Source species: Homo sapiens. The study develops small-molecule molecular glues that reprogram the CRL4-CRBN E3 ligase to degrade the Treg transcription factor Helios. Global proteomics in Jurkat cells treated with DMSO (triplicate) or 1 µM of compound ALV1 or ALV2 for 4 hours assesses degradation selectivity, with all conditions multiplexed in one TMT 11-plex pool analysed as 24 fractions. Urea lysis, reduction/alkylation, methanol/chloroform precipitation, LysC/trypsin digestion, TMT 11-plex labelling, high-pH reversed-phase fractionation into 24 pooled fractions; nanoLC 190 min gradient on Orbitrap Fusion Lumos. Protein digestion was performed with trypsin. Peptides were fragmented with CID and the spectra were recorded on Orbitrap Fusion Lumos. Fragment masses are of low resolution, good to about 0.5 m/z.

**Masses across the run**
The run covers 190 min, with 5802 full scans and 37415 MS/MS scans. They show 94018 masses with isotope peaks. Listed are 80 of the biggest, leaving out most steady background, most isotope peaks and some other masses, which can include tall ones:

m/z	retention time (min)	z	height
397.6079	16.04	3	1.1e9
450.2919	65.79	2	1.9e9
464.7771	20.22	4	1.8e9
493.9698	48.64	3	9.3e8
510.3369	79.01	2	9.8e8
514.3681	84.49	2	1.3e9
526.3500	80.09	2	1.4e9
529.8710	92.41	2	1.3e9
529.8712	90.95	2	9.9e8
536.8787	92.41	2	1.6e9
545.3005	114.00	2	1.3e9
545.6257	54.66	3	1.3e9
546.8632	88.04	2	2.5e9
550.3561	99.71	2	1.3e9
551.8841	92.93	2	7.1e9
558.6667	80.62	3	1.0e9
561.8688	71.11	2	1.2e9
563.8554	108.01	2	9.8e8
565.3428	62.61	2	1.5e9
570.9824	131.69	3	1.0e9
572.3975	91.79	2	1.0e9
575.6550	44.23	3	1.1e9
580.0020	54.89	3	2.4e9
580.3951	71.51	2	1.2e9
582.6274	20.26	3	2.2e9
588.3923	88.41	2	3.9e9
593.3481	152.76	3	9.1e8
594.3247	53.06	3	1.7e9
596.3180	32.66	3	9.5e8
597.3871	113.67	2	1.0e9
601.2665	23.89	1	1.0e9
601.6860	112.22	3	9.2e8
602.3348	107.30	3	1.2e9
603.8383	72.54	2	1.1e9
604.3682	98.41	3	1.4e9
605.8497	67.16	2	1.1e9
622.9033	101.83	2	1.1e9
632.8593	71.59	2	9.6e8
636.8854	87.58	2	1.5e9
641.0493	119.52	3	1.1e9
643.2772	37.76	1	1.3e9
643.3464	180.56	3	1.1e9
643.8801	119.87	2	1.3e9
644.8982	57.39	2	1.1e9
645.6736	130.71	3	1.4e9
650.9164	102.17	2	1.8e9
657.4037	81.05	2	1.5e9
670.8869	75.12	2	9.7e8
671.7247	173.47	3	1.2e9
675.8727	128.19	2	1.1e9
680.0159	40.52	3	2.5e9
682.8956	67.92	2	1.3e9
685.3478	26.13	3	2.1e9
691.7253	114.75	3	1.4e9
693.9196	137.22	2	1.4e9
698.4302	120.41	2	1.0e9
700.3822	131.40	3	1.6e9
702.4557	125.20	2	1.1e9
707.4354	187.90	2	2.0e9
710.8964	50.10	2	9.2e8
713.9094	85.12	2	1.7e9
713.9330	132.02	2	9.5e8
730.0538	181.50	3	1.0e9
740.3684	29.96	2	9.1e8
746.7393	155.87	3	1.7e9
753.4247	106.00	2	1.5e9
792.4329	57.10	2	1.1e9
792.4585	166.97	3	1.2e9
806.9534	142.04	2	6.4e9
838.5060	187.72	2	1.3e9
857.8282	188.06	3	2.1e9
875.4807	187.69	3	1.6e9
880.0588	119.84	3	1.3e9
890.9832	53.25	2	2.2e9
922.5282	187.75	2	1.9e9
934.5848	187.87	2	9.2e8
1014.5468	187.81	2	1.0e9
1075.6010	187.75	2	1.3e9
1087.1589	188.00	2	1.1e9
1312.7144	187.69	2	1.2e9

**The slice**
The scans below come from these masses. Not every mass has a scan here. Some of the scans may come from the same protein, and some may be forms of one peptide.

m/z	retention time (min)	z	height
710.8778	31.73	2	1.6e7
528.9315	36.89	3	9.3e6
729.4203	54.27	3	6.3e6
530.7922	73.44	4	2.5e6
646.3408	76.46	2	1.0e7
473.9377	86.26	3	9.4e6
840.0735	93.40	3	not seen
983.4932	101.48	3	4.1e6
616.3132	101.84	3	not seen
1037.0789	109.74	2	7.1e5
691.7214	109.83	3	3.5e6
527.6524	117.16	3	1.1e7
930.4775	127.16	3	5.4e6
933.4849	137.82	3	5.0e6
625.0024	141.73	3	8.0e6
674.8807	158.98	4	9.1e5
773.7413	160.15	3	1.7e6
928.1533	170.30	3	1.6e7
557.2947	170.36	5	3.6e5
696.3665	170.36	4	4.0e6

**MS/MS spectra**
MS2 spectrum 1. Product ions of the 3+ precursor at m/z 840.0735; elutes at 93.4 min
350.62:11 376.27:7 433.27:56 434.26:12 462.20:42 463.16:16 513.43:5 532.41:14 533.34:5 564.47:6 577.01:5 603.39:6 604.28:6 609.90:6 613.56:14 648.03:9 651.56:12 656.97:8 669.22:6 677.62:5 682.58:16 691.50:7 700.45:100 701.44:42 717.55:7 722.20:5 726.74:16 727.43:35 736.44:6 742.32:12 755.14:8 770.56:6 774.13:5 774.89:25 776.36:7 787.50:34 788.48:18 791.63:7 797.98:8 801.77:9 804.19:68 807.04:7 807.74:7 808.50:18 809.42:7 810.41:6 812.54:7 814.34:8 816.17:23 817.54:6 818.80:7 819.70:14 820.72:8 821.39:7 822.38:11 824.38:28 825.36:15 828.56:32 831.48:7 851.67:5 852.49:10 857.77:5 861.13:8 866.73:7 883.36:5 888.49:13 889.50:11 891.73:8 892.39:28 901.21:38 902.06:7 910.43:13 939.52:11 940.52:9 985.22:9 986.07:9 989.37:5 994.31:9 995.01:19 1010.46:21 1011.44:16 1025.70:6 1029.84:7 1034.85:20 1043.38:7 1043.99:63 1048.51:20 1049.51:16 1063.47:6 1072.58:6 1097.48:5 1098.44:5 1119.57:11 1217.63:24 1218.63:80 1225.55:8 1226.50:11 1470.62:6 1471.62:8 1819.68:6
Assignment: [+229.1629]-SS[+79.9663]SGPVWSGASSAC[+57.0215]TSPAVGK[+229.1629] (confidence 0.45) or [+229.1629]-SSS[+79.9663]GPVWSGASSAC[+57.0215]TSPAVGK[+229.1629] (confidence 0.40) or [+229.1629]-S[+79.9663]SSGPVWSGASSAC[+57.0215]TSPAVGK[+229.1629] (confidence 0.15)
Localization is not certain.
Protein: G2 and S phase-expressed protein 1 (GTSE1, Q9NYZ3)
Fragment ions under the best match:
376.27	y1+
433.27	y2+
434.26	y2+ isotope
532.41	y3+
533.34	y3+ isotope
564.47	b10-H3PO4++
603.39	y4+
613.56	b10++
651.56	b12-H3PO4++
656.97	b11++
700.45	y5+
701.44	y5+ isotope
726.74	b13-H2O++
755.14	y14++
770.56	y6-NH3+
787.50	y6+
788.48	y6+ isotope
816.17	b14++
817.54	b15-H3PO4++
824.38	b6+
825.36	b6+ isotope
861.13	b16-H3PO4++
888.49	y7+
901.21	b16-H2O++
994.31	b18++ or b19-H3PO4++
1010.46	b7+
1011.44	b7+ isotope
1043.38	b19++
1048.51	y8+
1049.51	y8+ isotope
1097.48	b8+
1119.57	y9+
1225.55	b10+
1470.62	b13+

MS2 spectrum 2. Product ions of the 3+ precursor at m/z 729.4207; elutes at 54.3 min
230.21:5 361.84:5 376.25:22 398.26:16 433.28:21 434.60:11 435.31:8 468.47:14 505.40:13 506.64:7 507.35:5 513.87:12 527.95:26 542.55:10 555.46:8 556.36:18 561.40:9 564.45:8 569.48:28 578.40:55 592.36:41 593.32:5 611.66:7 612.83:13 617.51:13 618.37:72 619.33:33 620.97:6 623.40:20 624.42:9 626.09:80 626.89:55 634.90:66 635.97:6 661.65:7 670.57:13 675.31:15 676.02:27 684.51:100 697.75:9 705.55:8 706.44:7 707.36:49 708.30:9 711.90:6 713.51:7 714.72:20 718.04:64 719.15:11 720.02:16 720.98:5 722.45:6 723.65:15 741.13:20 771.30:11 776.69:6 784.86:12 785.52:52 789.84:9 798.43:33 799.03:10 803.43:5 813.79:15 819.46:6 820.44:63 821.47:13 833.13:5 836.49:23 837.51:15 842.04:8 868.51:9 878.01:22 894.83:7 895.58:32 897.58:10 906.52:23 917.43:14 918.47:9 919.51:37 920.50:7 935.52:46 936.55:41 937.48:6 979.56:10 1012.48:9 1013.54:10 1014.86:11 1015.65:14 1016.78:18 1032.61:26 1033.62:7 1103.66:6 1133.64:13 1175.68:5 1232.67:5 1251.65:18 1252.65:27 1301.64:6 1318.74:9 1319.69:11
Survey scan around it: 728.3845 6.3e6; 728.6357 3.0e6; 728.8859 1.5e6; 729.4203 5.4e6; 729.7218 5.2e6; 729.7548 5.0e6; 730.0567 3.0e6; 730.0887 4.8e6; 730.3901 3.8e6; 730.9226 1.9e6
Assignment: [+229.1629]-PAPGAVNVPAAGSHLGQGK[+229.1629] (confidence 0.99)
Protein: G2 and S phase-expressed protein 1 (GTSE1, Q9NYZ3)
Fragment ions:
376.25	y1+
398.26	b2+
433.28	y2+
542.55	y9++
561.40	y3+
618.37	y4+
619.33	y4+ isotope
623.40	b5+
624.42	b5+ isotope
626.09	y11++
676.02	y12++
713.51	y5-H2O+
722.45	b6+
723.65	precursor-H2O+++
784.86	b15++
813.79	b16++
819.46	b7-NH3+
836.49	b7+
837.51	b7+ isotope
868.51	y6+
935.52	b8+
1012.48	y8+
1032.61	b9+
1033.62	b9+ isotope
1103.66	b10+
1251.65	y11+
1318.74	b13+

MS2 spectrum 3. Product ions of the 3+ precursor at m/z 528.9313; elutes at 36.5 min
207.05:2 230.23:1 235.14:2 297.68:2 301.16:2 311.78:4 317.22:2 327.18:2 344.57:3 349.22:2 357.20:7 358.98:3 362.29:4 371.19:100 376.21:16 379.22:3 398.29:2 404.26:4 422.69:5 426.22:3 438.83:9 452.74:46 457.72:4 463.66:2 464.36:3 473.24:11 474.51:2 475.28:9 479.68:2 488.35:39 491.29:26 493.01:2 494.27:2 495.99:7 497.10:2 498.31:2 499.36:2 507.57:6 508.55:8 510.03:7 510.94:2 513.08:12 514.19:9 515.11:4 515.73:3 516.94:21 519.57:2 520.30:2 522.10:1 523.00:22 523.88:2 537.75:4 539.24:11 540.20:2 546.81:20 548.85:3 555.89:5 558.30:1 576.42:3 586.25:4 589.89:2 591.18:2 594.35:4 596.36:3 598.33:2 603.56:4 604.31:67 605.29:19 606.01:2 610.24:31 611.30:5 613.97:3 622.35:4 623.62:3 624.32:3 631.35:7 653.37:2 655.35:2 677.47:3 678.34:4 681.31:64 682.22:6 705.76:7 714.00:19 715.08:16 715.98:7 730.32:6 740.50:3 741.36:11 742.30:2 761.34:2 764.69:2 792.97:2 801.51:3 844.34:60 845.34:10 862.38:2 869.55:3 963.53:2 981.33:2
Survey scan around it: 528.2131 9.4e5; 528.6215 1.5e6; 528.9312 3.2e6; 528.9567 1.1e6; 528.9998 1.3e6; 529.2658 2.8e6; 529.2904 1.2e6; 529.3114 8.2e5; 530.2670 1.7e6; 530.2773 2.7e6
Assignment: [+229.1629]-SSSLHYAAC[+57.0215]FGR (confidence 0.99)
Protein: E3 ubiquitin-protein ligase HECTD1 (HECTD1, Q9ULT8)
Fragment ions:
371.19	b5++
376.21	a2+
379.22	y3+
404.26	b2+
422.69	y7++
452.74	b6++
473.24	b3-H2O+
488.35	b7++
491.29	y8++ or b3+
523.00	precursor-H2O+++
539.24	y4+
540.20	y4+ isotope
604.31	b4+
605.29	b4+ isotope
610.24	y5+
611.30	y5+ isotope
681.31	y6+
682.22	y6+ isotope
705.76	b11++
741.36	b5+
742.30	b5+ isotope
844.34	y7+
845.34	y7+ isotope

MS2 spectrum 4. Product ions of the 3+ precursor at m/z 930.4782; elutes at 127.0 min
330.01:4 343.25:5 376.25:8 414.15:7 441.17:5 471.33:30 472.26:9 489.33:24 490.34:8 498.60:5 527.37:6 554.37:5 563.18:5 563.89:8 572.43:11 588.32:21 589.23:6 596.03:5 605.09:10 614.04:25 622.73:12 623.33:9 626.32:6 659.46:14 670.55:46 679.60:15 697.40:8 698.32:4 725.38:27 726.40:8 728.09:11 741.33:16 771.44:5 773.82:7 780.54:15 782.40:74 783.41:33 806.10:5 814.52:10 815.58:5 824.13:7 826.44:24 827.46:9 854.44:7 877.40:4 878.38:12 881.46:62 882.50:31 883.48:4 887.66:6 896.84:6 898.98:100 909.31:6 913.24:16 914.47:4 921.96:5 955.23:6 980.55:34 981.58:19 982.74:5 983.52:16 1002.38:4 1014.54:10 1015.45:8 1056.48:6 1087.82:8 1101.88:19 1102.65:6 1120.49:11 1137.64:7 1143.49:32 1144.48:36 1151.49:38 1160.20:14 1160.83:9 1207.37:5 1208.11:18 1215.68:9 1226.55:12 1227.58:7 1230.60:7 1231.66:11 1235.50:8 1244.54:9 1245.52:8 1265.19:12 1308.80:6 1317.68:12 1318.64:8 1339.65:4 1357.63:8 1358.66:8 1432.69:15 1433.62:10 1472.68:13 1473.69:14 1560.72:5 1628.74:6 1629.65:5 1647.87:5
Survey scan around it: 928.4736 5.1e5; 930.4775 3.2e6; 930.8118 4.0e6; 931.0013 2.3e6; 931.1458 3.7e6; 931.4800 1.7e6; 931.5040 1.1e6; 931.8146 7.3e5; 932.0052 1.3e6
Assignment: [+229.1629]-LQPEESTETLDSSYVVGHVLNSR (confidence 0.99)
Protein: Spindle and centriole-associated protein 1 (SPICE1, Q8N0Z3)
Fragment ions:
343.25	b1+
376.25	y3+
471.33	b2+
489.33	y4+
490.34	y4+ isotope
572.43	y10++ or b8++
588.32	y5+
589.23	y5+ isotope
659.46	y12++
697.40	b4+
698.32	b4+ isotope
725.38	y6+
726.40	y6+ isotope
728.09	b11-H2O++
741.33	y20+++
771.44	b12-H2O++
780.54	b12++
782.40	y7+
783.41	y7+ isotope
826.44	b5+
827.46	b5+ isotope
881.46	y8+
882.50	y8+ isotope
980.55	y9+
981.58	y9+ isotope
1014.54	b7+
1101.88	b18++
1143.49	b8+ or y10+
1160.20	y21++
1208.11	b20++
1226.55	b9-H2O+
1230.60	y11+
1244.54	b9+
1245.52	b9+ isotope
1317.68	y12+
1318.64	y12+ isotope
1339.65	b10-H2O+
1357.63	b10+
1432.69	y13+
1433.62	y13+ isotope
1472.68	b11+
1473.69	b11+ isotope

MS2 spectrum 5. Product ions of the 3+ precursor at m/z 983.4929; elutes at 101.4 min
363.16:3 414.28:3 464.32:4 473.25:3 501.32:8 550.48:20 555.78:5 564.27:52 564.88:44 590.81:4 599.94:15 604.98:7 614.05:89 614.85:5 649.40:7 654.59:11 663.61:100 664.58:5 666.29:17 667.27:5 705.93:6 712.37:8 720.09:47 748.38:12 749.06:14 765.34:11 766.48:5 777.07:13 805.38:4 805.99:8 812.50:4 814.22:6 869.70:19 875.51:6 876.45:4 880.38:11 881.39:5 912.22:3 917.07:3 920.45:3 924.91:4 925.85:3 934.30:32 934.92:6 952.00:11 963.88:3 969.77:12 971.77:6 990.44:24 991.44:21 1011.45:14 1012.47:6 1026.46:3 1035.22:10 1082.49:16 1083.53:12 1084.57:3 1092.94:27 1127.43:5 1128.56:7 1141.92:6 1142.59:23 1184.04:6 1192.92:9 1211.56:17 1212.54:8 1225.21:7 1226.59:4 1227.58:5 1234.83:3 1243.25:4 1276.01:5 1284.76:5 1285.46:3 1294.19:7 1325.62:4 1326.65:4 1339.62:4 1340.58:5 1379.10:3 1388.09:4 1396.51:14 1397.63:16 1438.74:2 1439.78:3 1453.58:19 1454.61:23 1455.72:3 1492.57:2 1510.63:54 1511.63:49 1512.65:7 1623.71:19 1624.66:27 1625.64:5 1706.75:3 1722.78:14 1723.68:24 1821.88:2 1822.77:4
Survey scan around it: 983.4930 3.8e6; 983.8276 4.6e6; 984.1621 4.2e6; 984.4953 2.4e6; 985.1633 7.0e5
Assignment: [+229.1629]-ALSPNYDHVVLGGGQEAMDVTTTSTR (confidence 0.99)
Protein: Eukaryotic translation initiation factor 3 subunit I (EIF3I, Q13347)
Fragment ions:
363.16	y3+
414.28	b2+
464.32	y4+
473.25	a3+
501.32	b3+
564.27	b8++
614.05	b9++
663.61	b10++
666.29	y6+
667.27	y6+ isotope
712.37	b5+
720.09	b11++
748.38	y7-NH3+ or b12++
765.34	y7+
766.48	y7+ isotope
777.07	b13++
805.38	b14++
812.50	y16++
869.70	b15++
875.51	b6+
876.45	b6+ isotope
880.38	y8+
881.39	y8+ isotope
934.30	b16++
969.77	b17++
990.44	b7+
1011.45	y9+
1012.47	y9+ isotope
1035.22	b18++
1082.49	y10+
1083.53	y10+ isotope
1092.94	b19++
1127.43	b8+
1192.92	b21++
1211.56	y11+
1212.54	y11+ isotope
1226.59	b9+
1243.25	b22++
1325.62	b10+
1339.62	y12+
1396.51	y13+
1438.74	b11+
1439.78	b11+ isotope
1453.58	y14+
1510.63	y15+
1511.63	y15+ isotope
1623.71	y16+
1722.78	y17+
1821.88	y18+

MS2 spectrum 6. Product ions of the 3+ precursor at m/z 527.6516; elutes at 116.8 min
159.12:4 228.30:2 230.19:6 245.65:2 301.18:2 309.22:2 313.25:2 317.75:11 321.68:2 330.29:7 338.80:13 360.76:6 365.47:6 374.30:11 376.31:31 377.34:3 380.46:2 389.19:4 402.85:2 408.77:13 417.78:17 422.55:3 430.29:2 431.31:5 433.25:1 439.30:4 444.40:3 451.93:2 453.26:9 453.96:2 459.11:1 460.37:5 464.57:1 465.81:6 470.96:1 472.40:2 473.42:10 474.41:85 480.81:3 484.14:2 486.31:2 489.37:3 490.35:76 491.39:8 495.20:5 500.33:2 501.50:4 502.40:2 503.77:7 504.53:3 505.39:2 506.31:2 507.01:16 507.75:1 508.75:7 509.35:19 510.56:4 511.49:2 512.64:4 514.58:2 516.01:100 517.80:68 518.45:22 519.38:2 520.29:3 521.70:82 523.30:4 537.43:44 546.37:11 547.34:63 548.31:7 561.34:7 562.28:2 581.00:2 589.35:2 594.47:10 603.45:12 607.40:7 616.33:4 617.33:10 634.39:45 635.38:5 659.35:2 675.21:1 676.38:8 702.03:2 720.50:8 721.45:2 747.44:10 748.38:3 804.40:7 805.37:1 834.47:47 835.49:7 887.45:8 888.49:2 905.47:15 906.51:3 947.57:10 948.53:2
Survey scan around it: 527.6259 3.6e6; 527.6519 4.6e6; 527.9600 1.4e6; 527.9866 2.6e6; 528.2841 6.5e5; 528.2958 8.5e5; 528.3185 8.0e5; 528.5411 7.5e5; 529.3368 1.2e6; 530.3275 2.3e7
Assignment: [+229.1629]-LTYLNLSGNK[+229.1629] (confidence 0.99)
Protein: Acidic leucine-rich nuclear phosphoprotein 32 family member E (ANP32E, Q9BTT0)
Fragment ions:
317.75	y4++
374.30	y5++
376.31	y1+
377.34	y1+ isotope
408.77	b5-H2O++
417.78	b5++
431.31	y6++
444.40	b2+
474.41	b6++
490.35	y2+
491.39	y2+ isotope
517.80	b7++
521.70	precursor-H2O+++
537.43	b8-H2O++
546.37	b8++
547.34	y3+
548.31	y3+ isotope
589.35	b3-H2O+
594.47	b9-H2O++
603.45	b9++
607.40	b3+
616.33	y4-H2O+
617.33	y4-NH3+
634.39	y4+
635.38	y4+ isotope
720.50	b4+
721.45	b4+ isotope
747.44	y5+
748.38	y5+ isotope
834.47	b5+
835.49	b5+ isotope
947.57	b6+
948.53	b6+ isotope

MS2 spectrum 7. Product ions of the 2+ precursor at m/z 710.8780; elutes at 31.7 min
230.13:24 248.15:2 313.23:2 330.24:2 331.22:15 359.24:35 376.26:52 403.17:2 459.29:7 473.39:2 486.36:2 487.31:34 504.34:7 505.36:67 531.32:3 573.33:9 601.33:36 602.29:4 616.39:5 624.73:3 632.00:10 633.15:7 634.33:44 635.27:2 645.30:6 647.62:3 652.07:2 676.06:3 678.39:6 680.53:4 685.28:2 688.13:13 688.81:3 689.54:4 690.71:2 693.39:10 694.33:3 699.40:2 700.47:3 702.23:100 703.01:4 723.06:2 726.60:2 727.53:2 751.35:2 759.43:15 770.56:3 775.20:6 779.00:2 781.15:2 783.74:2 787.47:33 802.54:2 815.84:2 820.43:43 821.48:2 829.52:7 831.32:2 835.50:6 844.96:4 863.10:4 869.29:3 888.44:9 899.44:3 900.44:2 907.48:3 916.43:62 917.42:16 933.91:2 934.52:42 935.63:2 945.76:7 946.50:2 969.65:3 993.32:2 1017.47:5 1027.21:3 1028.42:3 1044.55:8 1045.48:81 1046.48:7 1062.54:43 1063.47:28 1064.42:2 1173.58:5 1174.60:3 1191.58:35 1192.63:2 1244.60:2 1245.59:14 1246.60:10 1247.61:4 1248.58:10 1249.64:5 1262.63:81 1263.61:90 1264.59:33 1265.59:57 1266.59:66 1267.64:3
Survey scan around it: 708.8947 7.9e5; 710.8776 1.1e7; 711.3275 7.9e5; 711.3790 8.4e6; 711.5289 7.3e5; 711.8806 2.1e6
Assignment: [+229.1629]-EQNWEEK[+229.1629] (confidence 0.99)
Protein: Spindle and centriole-associated protein 1 (SPICE1, Q8N0Z3)
Fragment ions:
331.22	a1+
359.24	b1+
376.26	y1+
459.29	a2+
487.31	b2+
505.36	y2+
573.33	a3+
601.33	b3+
602.29	b3+ isotope
616.39	y3-H2O+
634.33	y3+
635.27	y3+ isotope
702.23	precursor-H2O++
759.43	a4+
787.47	b4+
820.43	y4+
821.48	y4+ isotope
888.44	a5+
899.44	b5-NH3+
900.44	b5-NH3+ isotope
916.43	b5+
934.52	y5+
935.63	y5+ isotope
1017.47	a6+
1044.55	y6-H2O+
1045.48	b6+
1046.48	b6+ isotope
1062.54	y6+
1063.47	y6+ isotope

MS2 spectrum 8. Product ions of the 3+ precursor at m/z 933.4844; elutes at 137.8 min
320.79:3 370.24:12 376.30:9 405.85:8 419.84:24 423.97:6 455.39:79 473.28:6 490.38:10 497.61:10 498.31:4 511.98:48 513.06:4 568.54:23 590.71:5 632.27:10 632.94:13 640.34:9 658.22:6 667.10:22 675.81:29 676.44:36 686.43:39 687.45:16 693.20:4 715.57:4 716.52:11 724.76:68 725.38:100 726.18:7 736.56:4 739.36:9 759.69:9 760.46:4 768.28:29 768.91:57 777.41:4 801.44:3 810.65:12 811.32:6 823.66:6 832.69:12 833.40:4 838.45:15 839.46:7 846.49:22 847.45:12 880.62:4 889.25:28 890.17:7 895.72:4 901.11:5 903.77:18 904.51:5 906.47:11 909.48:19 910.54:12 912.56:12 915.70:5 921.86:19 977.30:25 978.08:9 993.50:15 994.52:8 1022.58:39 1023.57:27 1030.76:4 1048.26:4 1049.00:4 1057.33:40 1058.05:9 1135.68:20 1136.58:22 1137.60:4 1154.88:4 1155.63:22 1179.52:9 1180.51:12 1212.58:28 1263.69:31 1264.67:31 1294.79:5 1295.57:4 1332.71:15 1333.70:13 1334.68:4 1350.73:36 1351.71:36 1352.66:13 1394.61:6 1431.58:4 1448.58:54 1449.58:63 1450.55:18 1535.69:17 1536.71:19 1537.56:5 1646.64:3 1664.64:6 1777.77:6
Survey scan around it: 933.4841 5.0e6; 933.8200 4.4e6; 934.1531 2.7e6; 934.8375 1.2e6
Assignment: [+229.1629]-GHSEVVAILQSPGDWM[+15.9949]C[+57.0215]PVNK[+229.1629] (confidence 0.99)
Protein: E3 ubiquitin-protein ligase HECTD1 (HECTD1, Q9ULT8)
Fragment ions:
320.79	b4++
370.24	b5++
376.30	y1+
419.84	b6++
423.97	y5++
455.39	b7++
473.28	y2-NH3+
490.38	y2+
511.98	b8++
568.54	b9++
632.27	b10++
640.34	b4+
667.10	b11-H2O++
675.81	b11++
686.43	y4+
687.45	y4+ isotope
724.76	y10++ or b12++
739.36	b5+
768.28	y11++
801.44	b14-H2O++
810.65	b14++
838.45	b6+
839.46	b6+ isotope
846.49	y5+
847.45	y5+ isotope
889.25	y13++
903.77	b15++
909.48	b7+
910.54	b7+ isotope
977.30	b16++
993.50	y6+
994.52	y6+ isotope
1022.58	b8+
1023.57	b8+ isotope
1030.76	y16++
1057.33	b17++
1135.68	b9+
1179.52	y7+
1212.58	b20++
1263.69	b10+
1264.67	b10+ isotope
1332.71	b11-H2O+
1333.70	b11-H2O+ isotope
1350.73	b11+
1448.58	y10+
1535.69	y11+
1536.71	y11+ isotope

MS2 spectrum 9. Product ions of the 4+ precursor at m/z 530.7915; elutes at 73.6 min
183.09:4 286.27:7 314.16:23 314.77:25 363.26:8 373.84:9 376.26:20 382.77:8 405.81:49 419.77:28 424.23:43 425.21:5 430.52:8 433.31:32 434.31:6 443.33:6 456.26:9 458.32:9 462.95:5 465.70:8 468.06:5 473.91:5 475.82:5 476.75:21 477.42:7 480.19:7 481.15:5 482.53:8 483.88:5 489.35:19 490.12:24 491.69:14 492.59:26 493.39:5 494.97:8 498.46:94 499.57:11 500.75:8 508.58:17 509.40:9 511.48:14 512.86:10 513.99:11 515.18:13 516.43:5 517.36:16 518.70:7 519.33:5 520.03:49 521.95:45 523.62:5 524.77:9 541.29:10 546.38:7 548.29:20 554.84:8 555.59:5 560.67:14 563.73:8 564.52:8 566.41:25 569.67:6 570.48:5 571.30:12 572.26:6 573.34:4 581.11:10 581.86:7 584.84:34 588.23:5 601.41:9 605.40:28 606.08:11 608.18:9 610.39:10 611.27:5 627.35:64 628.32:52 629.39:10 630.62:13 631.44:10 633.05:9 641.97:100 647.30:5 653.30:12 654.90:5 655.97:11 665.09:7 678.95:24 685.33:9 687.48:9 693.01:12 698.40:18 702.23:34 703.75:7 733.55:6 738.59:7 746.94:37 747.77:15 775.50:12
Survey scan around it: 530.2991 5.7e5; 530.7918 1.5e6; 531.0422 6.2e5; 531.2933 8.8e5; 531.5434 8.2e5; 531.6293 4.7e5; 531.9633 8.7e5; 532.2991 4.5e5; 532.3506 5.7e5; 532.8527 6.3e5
Assignment: no confident match

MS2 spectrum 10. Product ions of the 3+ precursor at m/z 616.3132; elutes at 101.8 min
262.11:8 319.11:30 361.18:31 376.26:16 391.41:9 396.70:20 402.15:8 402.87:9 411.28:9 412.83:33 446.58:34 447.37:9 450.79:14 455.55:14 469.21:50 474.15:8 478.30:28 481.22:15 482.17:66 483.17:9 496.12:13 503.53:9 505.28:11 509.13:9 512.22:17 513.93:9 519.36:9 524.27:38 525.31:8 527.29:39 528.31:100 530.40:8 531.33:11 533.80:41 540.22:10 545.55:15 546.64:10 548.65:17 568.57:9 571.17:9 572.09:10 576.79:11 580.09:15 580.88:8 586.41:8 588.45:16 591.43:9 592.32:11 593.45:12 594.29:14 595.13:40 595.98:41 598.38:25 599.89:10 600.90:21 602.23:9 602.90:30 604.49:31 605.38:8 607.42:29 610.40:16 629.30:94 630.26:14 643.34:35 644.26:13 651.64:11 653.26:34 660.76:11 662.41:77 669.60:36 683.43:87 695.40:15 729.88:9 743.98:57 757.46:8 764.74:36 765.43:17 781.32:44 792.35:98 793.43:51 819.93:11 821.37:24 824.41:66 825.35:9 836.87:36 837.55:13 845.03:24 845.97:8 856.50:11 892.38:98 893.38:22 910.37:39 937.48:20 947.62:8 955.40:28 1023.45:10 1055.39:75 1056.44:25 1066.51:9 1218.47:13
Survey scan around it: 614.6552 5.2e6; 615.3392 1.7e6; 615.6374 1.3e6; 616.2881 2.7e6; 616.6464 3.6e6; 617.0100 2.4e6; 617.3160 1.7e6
Assignment: [+229.1629]-EPAPAEIEQEYWR (confidence 0.99)
Protein: Protein Jumonji (JARID2, Q92833)
Fragment ions:
361.18	y2+
412.83	b6++
469.21	b7++
512.22	y7++
524.27	y3+
525.31	y3+ isotope
527.29	b3+
533.80	b8++
576.79	y8++
610.40	precursor-H2O+++
653.26	y4+
660.76	y10++
662.41	b10++
695.40	b5+
743.98	b11++
781.32	y5+
824.41	b6+
825.35	b6+ isotope
836.87	b12++
910.37	y6+
937.48	b7+
1023.45	y7+
1066.51	b8+

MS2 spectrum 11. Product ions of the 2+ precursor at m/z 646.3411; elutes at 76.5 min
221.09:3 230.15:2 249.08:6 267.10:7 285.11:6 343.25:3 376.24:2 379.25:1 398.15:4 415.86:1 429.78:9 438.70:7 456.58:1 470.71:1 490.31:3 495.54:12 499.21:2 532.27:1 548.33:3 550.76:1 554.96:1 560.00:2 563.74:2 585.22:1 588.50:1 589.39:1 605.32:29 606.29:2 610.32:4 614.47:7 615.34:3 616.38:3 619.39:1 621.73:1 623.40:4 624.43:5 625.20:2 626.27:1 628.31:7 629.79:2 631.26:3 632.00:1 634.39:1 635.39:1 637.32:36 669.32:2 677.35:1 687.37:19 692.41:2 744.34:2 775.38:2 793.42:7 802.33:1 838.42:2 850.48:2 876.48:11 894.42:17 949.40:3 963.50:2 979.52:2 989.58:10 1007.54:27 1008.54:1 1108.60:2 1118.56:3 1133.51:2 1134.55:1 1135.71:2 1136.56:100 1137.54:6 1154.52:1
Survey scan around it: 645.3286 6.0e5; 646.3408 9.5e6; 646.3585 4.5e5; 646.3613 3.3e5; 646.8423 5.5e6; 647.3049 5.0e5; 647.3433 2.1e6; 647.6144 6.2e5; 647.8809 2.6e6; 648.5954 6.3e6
Assignment: [+229.1629]-LFDSTTLEH (confidence 0.99)
Protein: Eukaryotic translation initiation factor 3 subunit I (EIF3I, Q13347)
Fragment ions:
267.10	y2-H2O+
285.11	y2+
343.25	b1+
398.15	y3+
490.31	b2+
499.21	y4+
605.32	b3+
606.29	b3+ isotope
637.32	precursor-H2O++
687.37	y6+
692.41	b4+
793.42	b5+
876.48	b6-H2O+
894.42	b6+
949.40	y8+
989.58	b7-H2O+
1007.54	b7+
1008.54	b7+ isotope
1108.60	a8+
1118.56	b8-H2O+
1136.56	b8+
1137.54	b8+ isotope

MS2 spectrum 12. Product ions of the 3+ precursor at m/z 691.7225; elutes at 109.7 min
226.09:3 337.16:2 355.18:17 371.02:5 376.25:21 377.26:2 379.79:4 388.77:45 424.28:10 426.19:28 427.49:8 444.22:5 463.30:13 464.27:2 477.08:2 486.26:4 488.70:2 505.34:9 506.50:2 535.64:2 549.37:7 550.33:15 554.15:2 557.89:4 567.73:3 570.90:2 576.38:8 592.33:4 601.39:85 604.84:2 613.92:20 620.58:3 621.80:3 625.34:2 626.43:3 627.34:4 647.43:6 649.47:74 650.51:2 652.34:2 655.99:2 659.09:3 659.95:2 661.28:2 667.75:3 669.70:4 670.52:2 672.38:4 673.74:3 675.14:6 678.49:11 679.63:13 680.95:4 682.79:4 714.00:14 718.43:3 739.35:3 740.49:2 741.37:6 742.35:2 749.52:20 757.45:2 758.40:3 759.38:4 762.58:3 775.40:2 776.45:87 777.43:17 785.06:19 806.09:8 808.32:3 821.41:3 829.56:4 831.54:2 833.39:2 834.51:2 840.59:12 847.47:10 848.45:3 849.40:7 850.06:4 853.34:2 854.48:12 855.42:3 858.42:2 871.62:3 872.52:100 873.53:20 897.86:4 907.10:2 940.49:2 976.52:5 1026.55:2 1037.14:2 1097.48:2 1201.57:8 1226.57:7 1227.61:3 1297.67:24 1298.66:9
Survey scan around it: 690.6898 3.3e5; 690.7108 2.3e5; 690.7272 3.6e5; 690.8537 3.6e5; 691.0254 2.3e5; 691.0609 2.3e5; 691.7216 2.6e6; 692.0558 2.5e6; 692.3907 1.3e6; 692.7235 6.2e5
Assignment: [+229.1629]-TIEVSIPGAEAPESSK[+229.1629] (confidence 0.99)
Protein: Spindle and centriole-associated protein 1 (SPICE1, Q8N0Z3)
Fragment ions:
376.25	y1+
377.26	y1+ isotope
388.77	y5++
424.28	y6++
426.19	b2-H2O+
444.22	b2+
463.30	y2+
464.27	y2+ isotope
549.37	b9++
550.33	y3+
601.39	y10++
613.92	b10++
649.47	b11++
672.38	b4+
758.40	y5-H2O+
776.45	y5+
777.43	y5+ isotope
840.59	b15-H2O++
847.47	y6+
848.45	y6+ isotope
849.40	b15++
854.48	b6-H2O+
855.42	b6-H2O+ isotope
872.52	b6+
873.53	b6+ isotope
976.52	y7+
1026.55	b8+
1201.57	y10+
1297.67	b11+
1298.66	b11+ isotope

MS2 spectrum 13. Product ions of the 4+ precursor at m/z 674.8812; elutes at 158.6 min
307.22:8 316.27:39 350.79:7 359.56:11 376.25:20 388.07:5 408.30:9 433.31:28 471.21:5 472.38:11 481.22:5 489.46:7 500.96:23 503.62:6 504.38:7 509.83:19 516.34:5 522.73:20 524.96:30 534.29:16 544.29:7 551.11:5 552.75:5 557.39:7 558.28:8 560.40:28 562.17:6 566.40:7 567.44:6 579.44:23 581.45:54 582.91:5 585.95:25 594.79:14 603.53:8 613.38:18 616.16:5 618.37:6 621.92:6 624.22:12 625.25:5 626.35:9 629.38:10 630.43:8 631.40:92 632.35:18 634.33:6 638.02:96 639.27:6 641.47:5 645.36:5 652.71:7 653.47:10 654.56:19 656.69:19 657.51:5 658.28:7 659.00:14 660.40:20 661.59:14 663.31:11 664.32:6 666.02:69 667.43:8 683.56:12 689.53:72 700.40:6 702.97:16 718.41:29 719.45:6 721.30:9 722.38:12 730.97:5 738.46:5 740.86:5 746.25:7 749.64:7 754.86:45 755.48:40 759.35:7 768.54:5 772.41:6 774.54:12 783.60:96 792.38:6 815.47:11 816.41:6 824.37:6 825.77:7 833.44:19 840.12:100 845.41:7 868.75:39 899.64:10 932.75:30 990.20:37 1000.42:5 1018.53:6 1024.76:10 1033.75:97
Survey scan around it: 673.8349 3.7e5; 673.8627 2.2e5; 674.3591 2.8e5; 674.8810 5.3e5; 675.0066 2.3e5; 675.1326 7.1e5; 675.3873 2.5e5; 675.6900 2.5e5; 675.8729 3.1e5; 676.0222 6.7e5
Assignment: [+229.1629]-LIHEPSAALLAYGIGQDSPTGK[+229.1629] (confidence 0.99)
Protein: Heat shock 70 kDa protein 14 (HSPA14, Q0VDF9)
Fragment ions:
316.27	y4++
376.25	y1+
433.31	y2+
509.83	y8++
516.34	y3-H2O+
524.96	b8++
534.29	y3+
581.45	b9++
594.79	y10++
613.38	y4-H2O+
631.40	y4+
632.35	y4+ isotope
638.02	b10++
700.40	y5-H2O+
702.97	y12-H2O++
718.41	y5+
719.45	y5+ isotope
722.38	b4+
754.86	b12++
768.54	y13++
774.54	b13-H2O++
783.60	b13++
815.47	y6-H2O+
833.44	y6+
840.12	b14++
868.75	b15++
932.75	b16++
990.20	b17++
1018.53	y8+
1024.76	b18-H2O++
1033.75	b18++

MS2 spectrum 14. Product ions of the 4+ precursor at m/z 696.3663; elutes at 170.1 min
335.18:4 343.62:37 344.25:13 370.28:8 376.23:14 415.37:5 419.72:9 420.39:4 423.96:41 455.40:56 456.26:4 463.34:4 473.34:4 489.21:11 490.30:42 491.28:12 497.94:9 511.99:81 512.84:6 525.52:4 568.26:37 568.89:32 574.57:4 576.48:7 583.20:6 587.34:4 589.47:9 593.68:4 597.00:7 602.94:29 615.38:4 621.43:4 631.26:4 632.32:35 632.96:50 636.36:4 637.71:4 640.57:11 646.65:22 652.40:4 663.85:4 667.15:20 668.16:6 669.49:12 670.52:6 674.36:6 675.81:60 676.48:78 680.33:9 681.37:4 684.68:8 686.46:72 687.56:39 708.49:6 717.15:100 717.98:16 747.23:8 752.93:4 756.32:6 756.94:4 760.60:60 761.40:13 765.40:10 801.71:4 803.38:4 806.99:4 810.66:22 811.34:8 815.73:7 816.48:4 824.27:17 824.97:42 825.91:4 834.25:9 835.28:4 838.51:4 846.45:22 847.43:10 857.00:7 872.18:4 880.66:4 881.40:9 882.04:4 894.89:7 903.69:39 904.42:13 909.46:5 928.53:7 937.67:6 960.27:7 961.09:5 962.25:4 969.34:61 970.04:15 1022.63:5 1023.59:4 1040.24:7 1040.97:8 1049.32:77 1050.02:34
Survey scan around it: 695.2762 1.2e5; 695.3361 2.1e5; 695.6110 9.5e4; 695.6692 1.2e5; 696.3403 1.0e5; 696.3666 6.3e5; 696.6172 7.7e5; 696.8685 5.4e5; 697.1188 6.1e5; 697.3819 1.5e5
Relative to scan 8, the neutral mass is about 16.00 Da lighter. Shared peaks include scan 8's b10++, b11++, b14++, b15++, y1+, y2+, y4+ and y5+. Moved by the same mass, divided by the ion's charge: that scan's b16++ to 969.34, b17++ to 1049.32, y11++ to 760.60.
Assignment: [+229.1629]-GHSEVVAILQSPGDWMC[+57.0215]PVNK[+229.1629] (confidence 0.99)
Protein: E3 ubiquitin-protein ligase HECTD1 (HECTD1, Q9ULT8)
Fragment ions:
376.23	y1+
419.72	b6++
423.96	y5++ or b2+
455.40	b7++
489.21	y6++
490.30	y2+
491.28	y2+ isotope
511.99	b8++
568.26	b9++
589.47	y3+
632.32	b10++
669.49	y4-NH3+
670.52	y4-NH3+ isotope
675.81	b11++
686.46	y4+
687.56	y4+ isotope
717.15	y10++
760.60	y11++
810.66	b14++
824.27	y12++
838.51	b6+
846.45	y5+
847.43	y5+ isotope
881.40	y13++ or a7+
903.69	b15++
909.46	b7+
969.34	b16++
1049.32	b17++

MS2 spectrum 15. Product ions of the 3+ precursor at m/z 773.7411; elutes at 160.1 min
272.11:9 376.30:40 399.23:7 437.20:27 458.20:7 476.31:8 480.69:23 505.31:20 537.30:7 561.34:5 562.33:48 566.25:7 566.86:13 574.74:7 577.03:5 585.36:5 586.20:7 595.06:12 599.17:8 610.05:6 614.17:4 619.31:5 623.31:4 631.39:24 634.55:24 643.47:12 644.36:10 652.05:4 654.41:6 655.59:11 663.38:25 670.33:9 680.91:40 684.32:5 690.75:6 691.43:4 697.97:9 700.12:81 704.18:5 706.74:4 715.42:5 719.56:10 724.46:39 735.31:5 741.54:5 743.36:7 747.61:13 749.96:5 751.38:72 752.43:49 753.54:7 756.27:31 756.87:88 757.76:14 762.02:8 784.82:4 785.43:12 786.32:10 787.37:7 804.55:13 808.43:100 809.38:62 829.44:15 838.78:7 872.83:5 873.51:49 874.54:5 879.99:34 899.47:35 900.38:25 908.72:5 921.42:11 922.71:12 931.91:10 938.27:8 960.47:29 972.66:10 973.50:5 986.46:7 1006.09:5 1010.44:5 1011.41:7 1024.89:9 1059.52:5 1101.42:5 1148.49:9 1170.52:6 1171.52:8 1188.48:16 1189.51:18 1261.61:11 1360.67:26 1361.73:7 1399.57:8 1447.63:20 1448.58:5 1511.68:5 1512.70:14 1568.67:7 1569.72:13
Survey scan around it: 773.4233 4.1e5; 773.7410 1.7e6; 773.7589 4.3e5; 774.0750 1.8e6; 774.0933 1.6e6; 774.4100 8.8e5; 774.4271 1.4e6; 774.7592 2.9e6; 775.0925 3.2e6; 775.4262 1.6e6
Assignment: [+229.1629]-ETYYLSDSPLLGPPVGEPR (confidence 0.99)
Protein: G2 and S phase-expressed protein 1 (GTSE1, Q9NYZ3)
Fragment ions:
272.11	y2+
376.30	y7++
458.20	y4+
566.25	y11++
610.05	y12++
623.31	b3+
634.55	b9-H2O++
643.47	b9++
654.41	y6+
700.12	b10++
747.61	b11-H2O++
751.38	y7+
756.87	b11++
808.43	y8+
809.38	y8+ isotope
899.47	b5+
900.38	b5+ isotope
921.42	y9+
922.71	b15-H2O++
931.91	b15++
960.47	b16++
986.46	b6+
1024.89	b17++
1101.42	b7+
1170.52	b8-H2O+
1188.48	b8+
1511.68	b11+
1568.67	b12+

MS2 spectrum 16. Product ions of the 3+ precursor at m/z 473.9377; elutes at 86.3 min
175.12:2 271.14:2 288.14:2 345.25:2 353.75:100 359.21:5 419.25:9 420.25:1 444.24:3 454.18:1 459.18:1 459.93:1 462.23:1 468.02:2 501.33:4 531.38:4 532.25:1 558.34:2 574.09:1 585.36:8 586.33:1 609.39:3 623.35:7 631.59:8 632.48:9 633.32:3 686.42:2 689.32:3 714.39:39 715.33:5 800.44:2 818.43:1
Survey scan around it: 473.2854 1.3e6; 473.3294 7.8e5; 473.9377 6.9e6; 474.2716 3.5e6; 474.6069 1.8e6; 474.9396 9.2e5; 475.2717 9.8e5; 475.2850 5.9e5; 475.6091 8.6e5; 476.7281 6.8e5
Assignment: [+229.1629]-ELLEMRPFR (confidence 0.99)
Protein: Actin-related protein 5 (ACTR5, Q9H9F9)
Fragment ions:
175.12	y1+
353.75	y5++
359.21	b1+
419.25	y3+
420.25	y3+ isotope
444.24	a2+
501.33	b6++
531.38	y8++
558.34	y4-NH3+
585.36	b3+
586.33	b3+ isotope
623.35	b8++
689.32	y5-NH3+
714.39	b4+
715.33	b4+ isotope

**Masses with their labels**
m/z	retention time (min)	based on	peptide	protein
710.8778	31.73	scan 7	[+229.1629]-EQNWEEK[+229.1629]	SPICE1
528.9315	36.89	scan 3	[+229.1629]-SSSLHYAAC[+57.0215]FGR	HECTD1
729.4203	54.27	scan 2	[+229.1629]-PAPGAVNVPAAGSHLGQGK[+229.1629]	GTSE1
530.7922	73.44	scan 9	unknown	-
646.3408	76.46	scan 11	[+229.1629]-LFDSTTLEH	EIF3I
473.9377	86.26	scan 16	[+229.1629]-ELLEMRPFR	ACTR5
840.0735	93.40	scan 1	[+229.1629]-SS[+79.9663]SGPVWSGASSAC[+57.0215]TSPAVGK[+229.1629] (site uncertain)	GTSE1
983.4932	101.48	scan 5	[+229.1629]-ALSPNYDHVVLGGGQEAMDVTTTSTR	EIF3I
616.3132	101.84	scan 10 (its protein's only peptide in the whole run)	[+229.1629]-EPAPAEIEQEYWR	JARID2 (rests on one peptide)
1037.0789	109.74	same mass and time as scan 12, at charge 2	[+229.1629]-TIEVSIPGAEAPESSK[+229.1629]	SPICE1
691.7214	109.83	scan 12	[+229.1629]-TIEVSIPGAEAPESSK[+229.1629]	SPICE1
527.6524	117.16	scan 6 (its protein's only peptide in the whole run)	[+229.1629]-LTYLNLSGNK[+229.1629]	ANP32E (rests on one peptide)
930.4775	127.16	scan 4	[+229.1629]-LQPEESTETLDSSYVVGHVLNSR	SPICE1
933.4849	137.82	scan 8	[+229.1629]-GHSEVVAILQSPGDWM[+15.9949]C[+57.0215]PVNK[+229.1629]	HECTD1
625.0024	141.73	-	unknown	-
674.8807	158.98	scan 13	[+229.1629]-LIHEPSAALLAYGIGQDSPTGK[+229.1629]	HSPA14
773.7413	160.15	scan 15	[+229.1629]-ETYYLSDSPLLGPPVGEPR	GTSE1
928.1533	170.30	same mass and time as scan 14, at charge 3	[+229.1629]-GHSEVVAILQSPGDWMC[+57.0215]PVNK[+229.1629]	HECTD1
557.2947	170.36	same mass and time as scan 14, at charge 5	[+229.1629]-GHSEVVAILQSPGDWMC[+57.0215]PVNK[+229.1629]	HECTD1
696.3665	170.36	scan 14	[+229.1629]-GHSEVVAILQSPGDWMC[+57.0215]PVNK[+229.1629]	HECTD1

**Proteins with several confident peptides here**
- Scans 1, 2 and 15: 3 peptides of G2 and S phase-expressed protein 1 (GTSE1, Q9NYZ3). These scans cover residues 164-182, 283-301 and 330-350 of its 739 residues.
- Scans 3, 8 and 14: 2 peptides of E3 ubiquitin-protein ligase HECTD1 (HECTD1, Q9ULT8). These scans cover residues 428-439 and 471-491 of its 2610 residues.
- Scans 4, 7 and 12: 3 peptides of Spindle and centriole-associated protein 1 (SPICE1, Q8N0Z3). These scans cover residues 266-288, 576-582 and 780-795 of its 855 residues.
- Scans 5 and 11: 2 peptides of Eukaryotic translation initiation factor 3 subunit I (EIF3I, Q13347). These scans cover residues 214-222 and 236-261 of its 325 residues.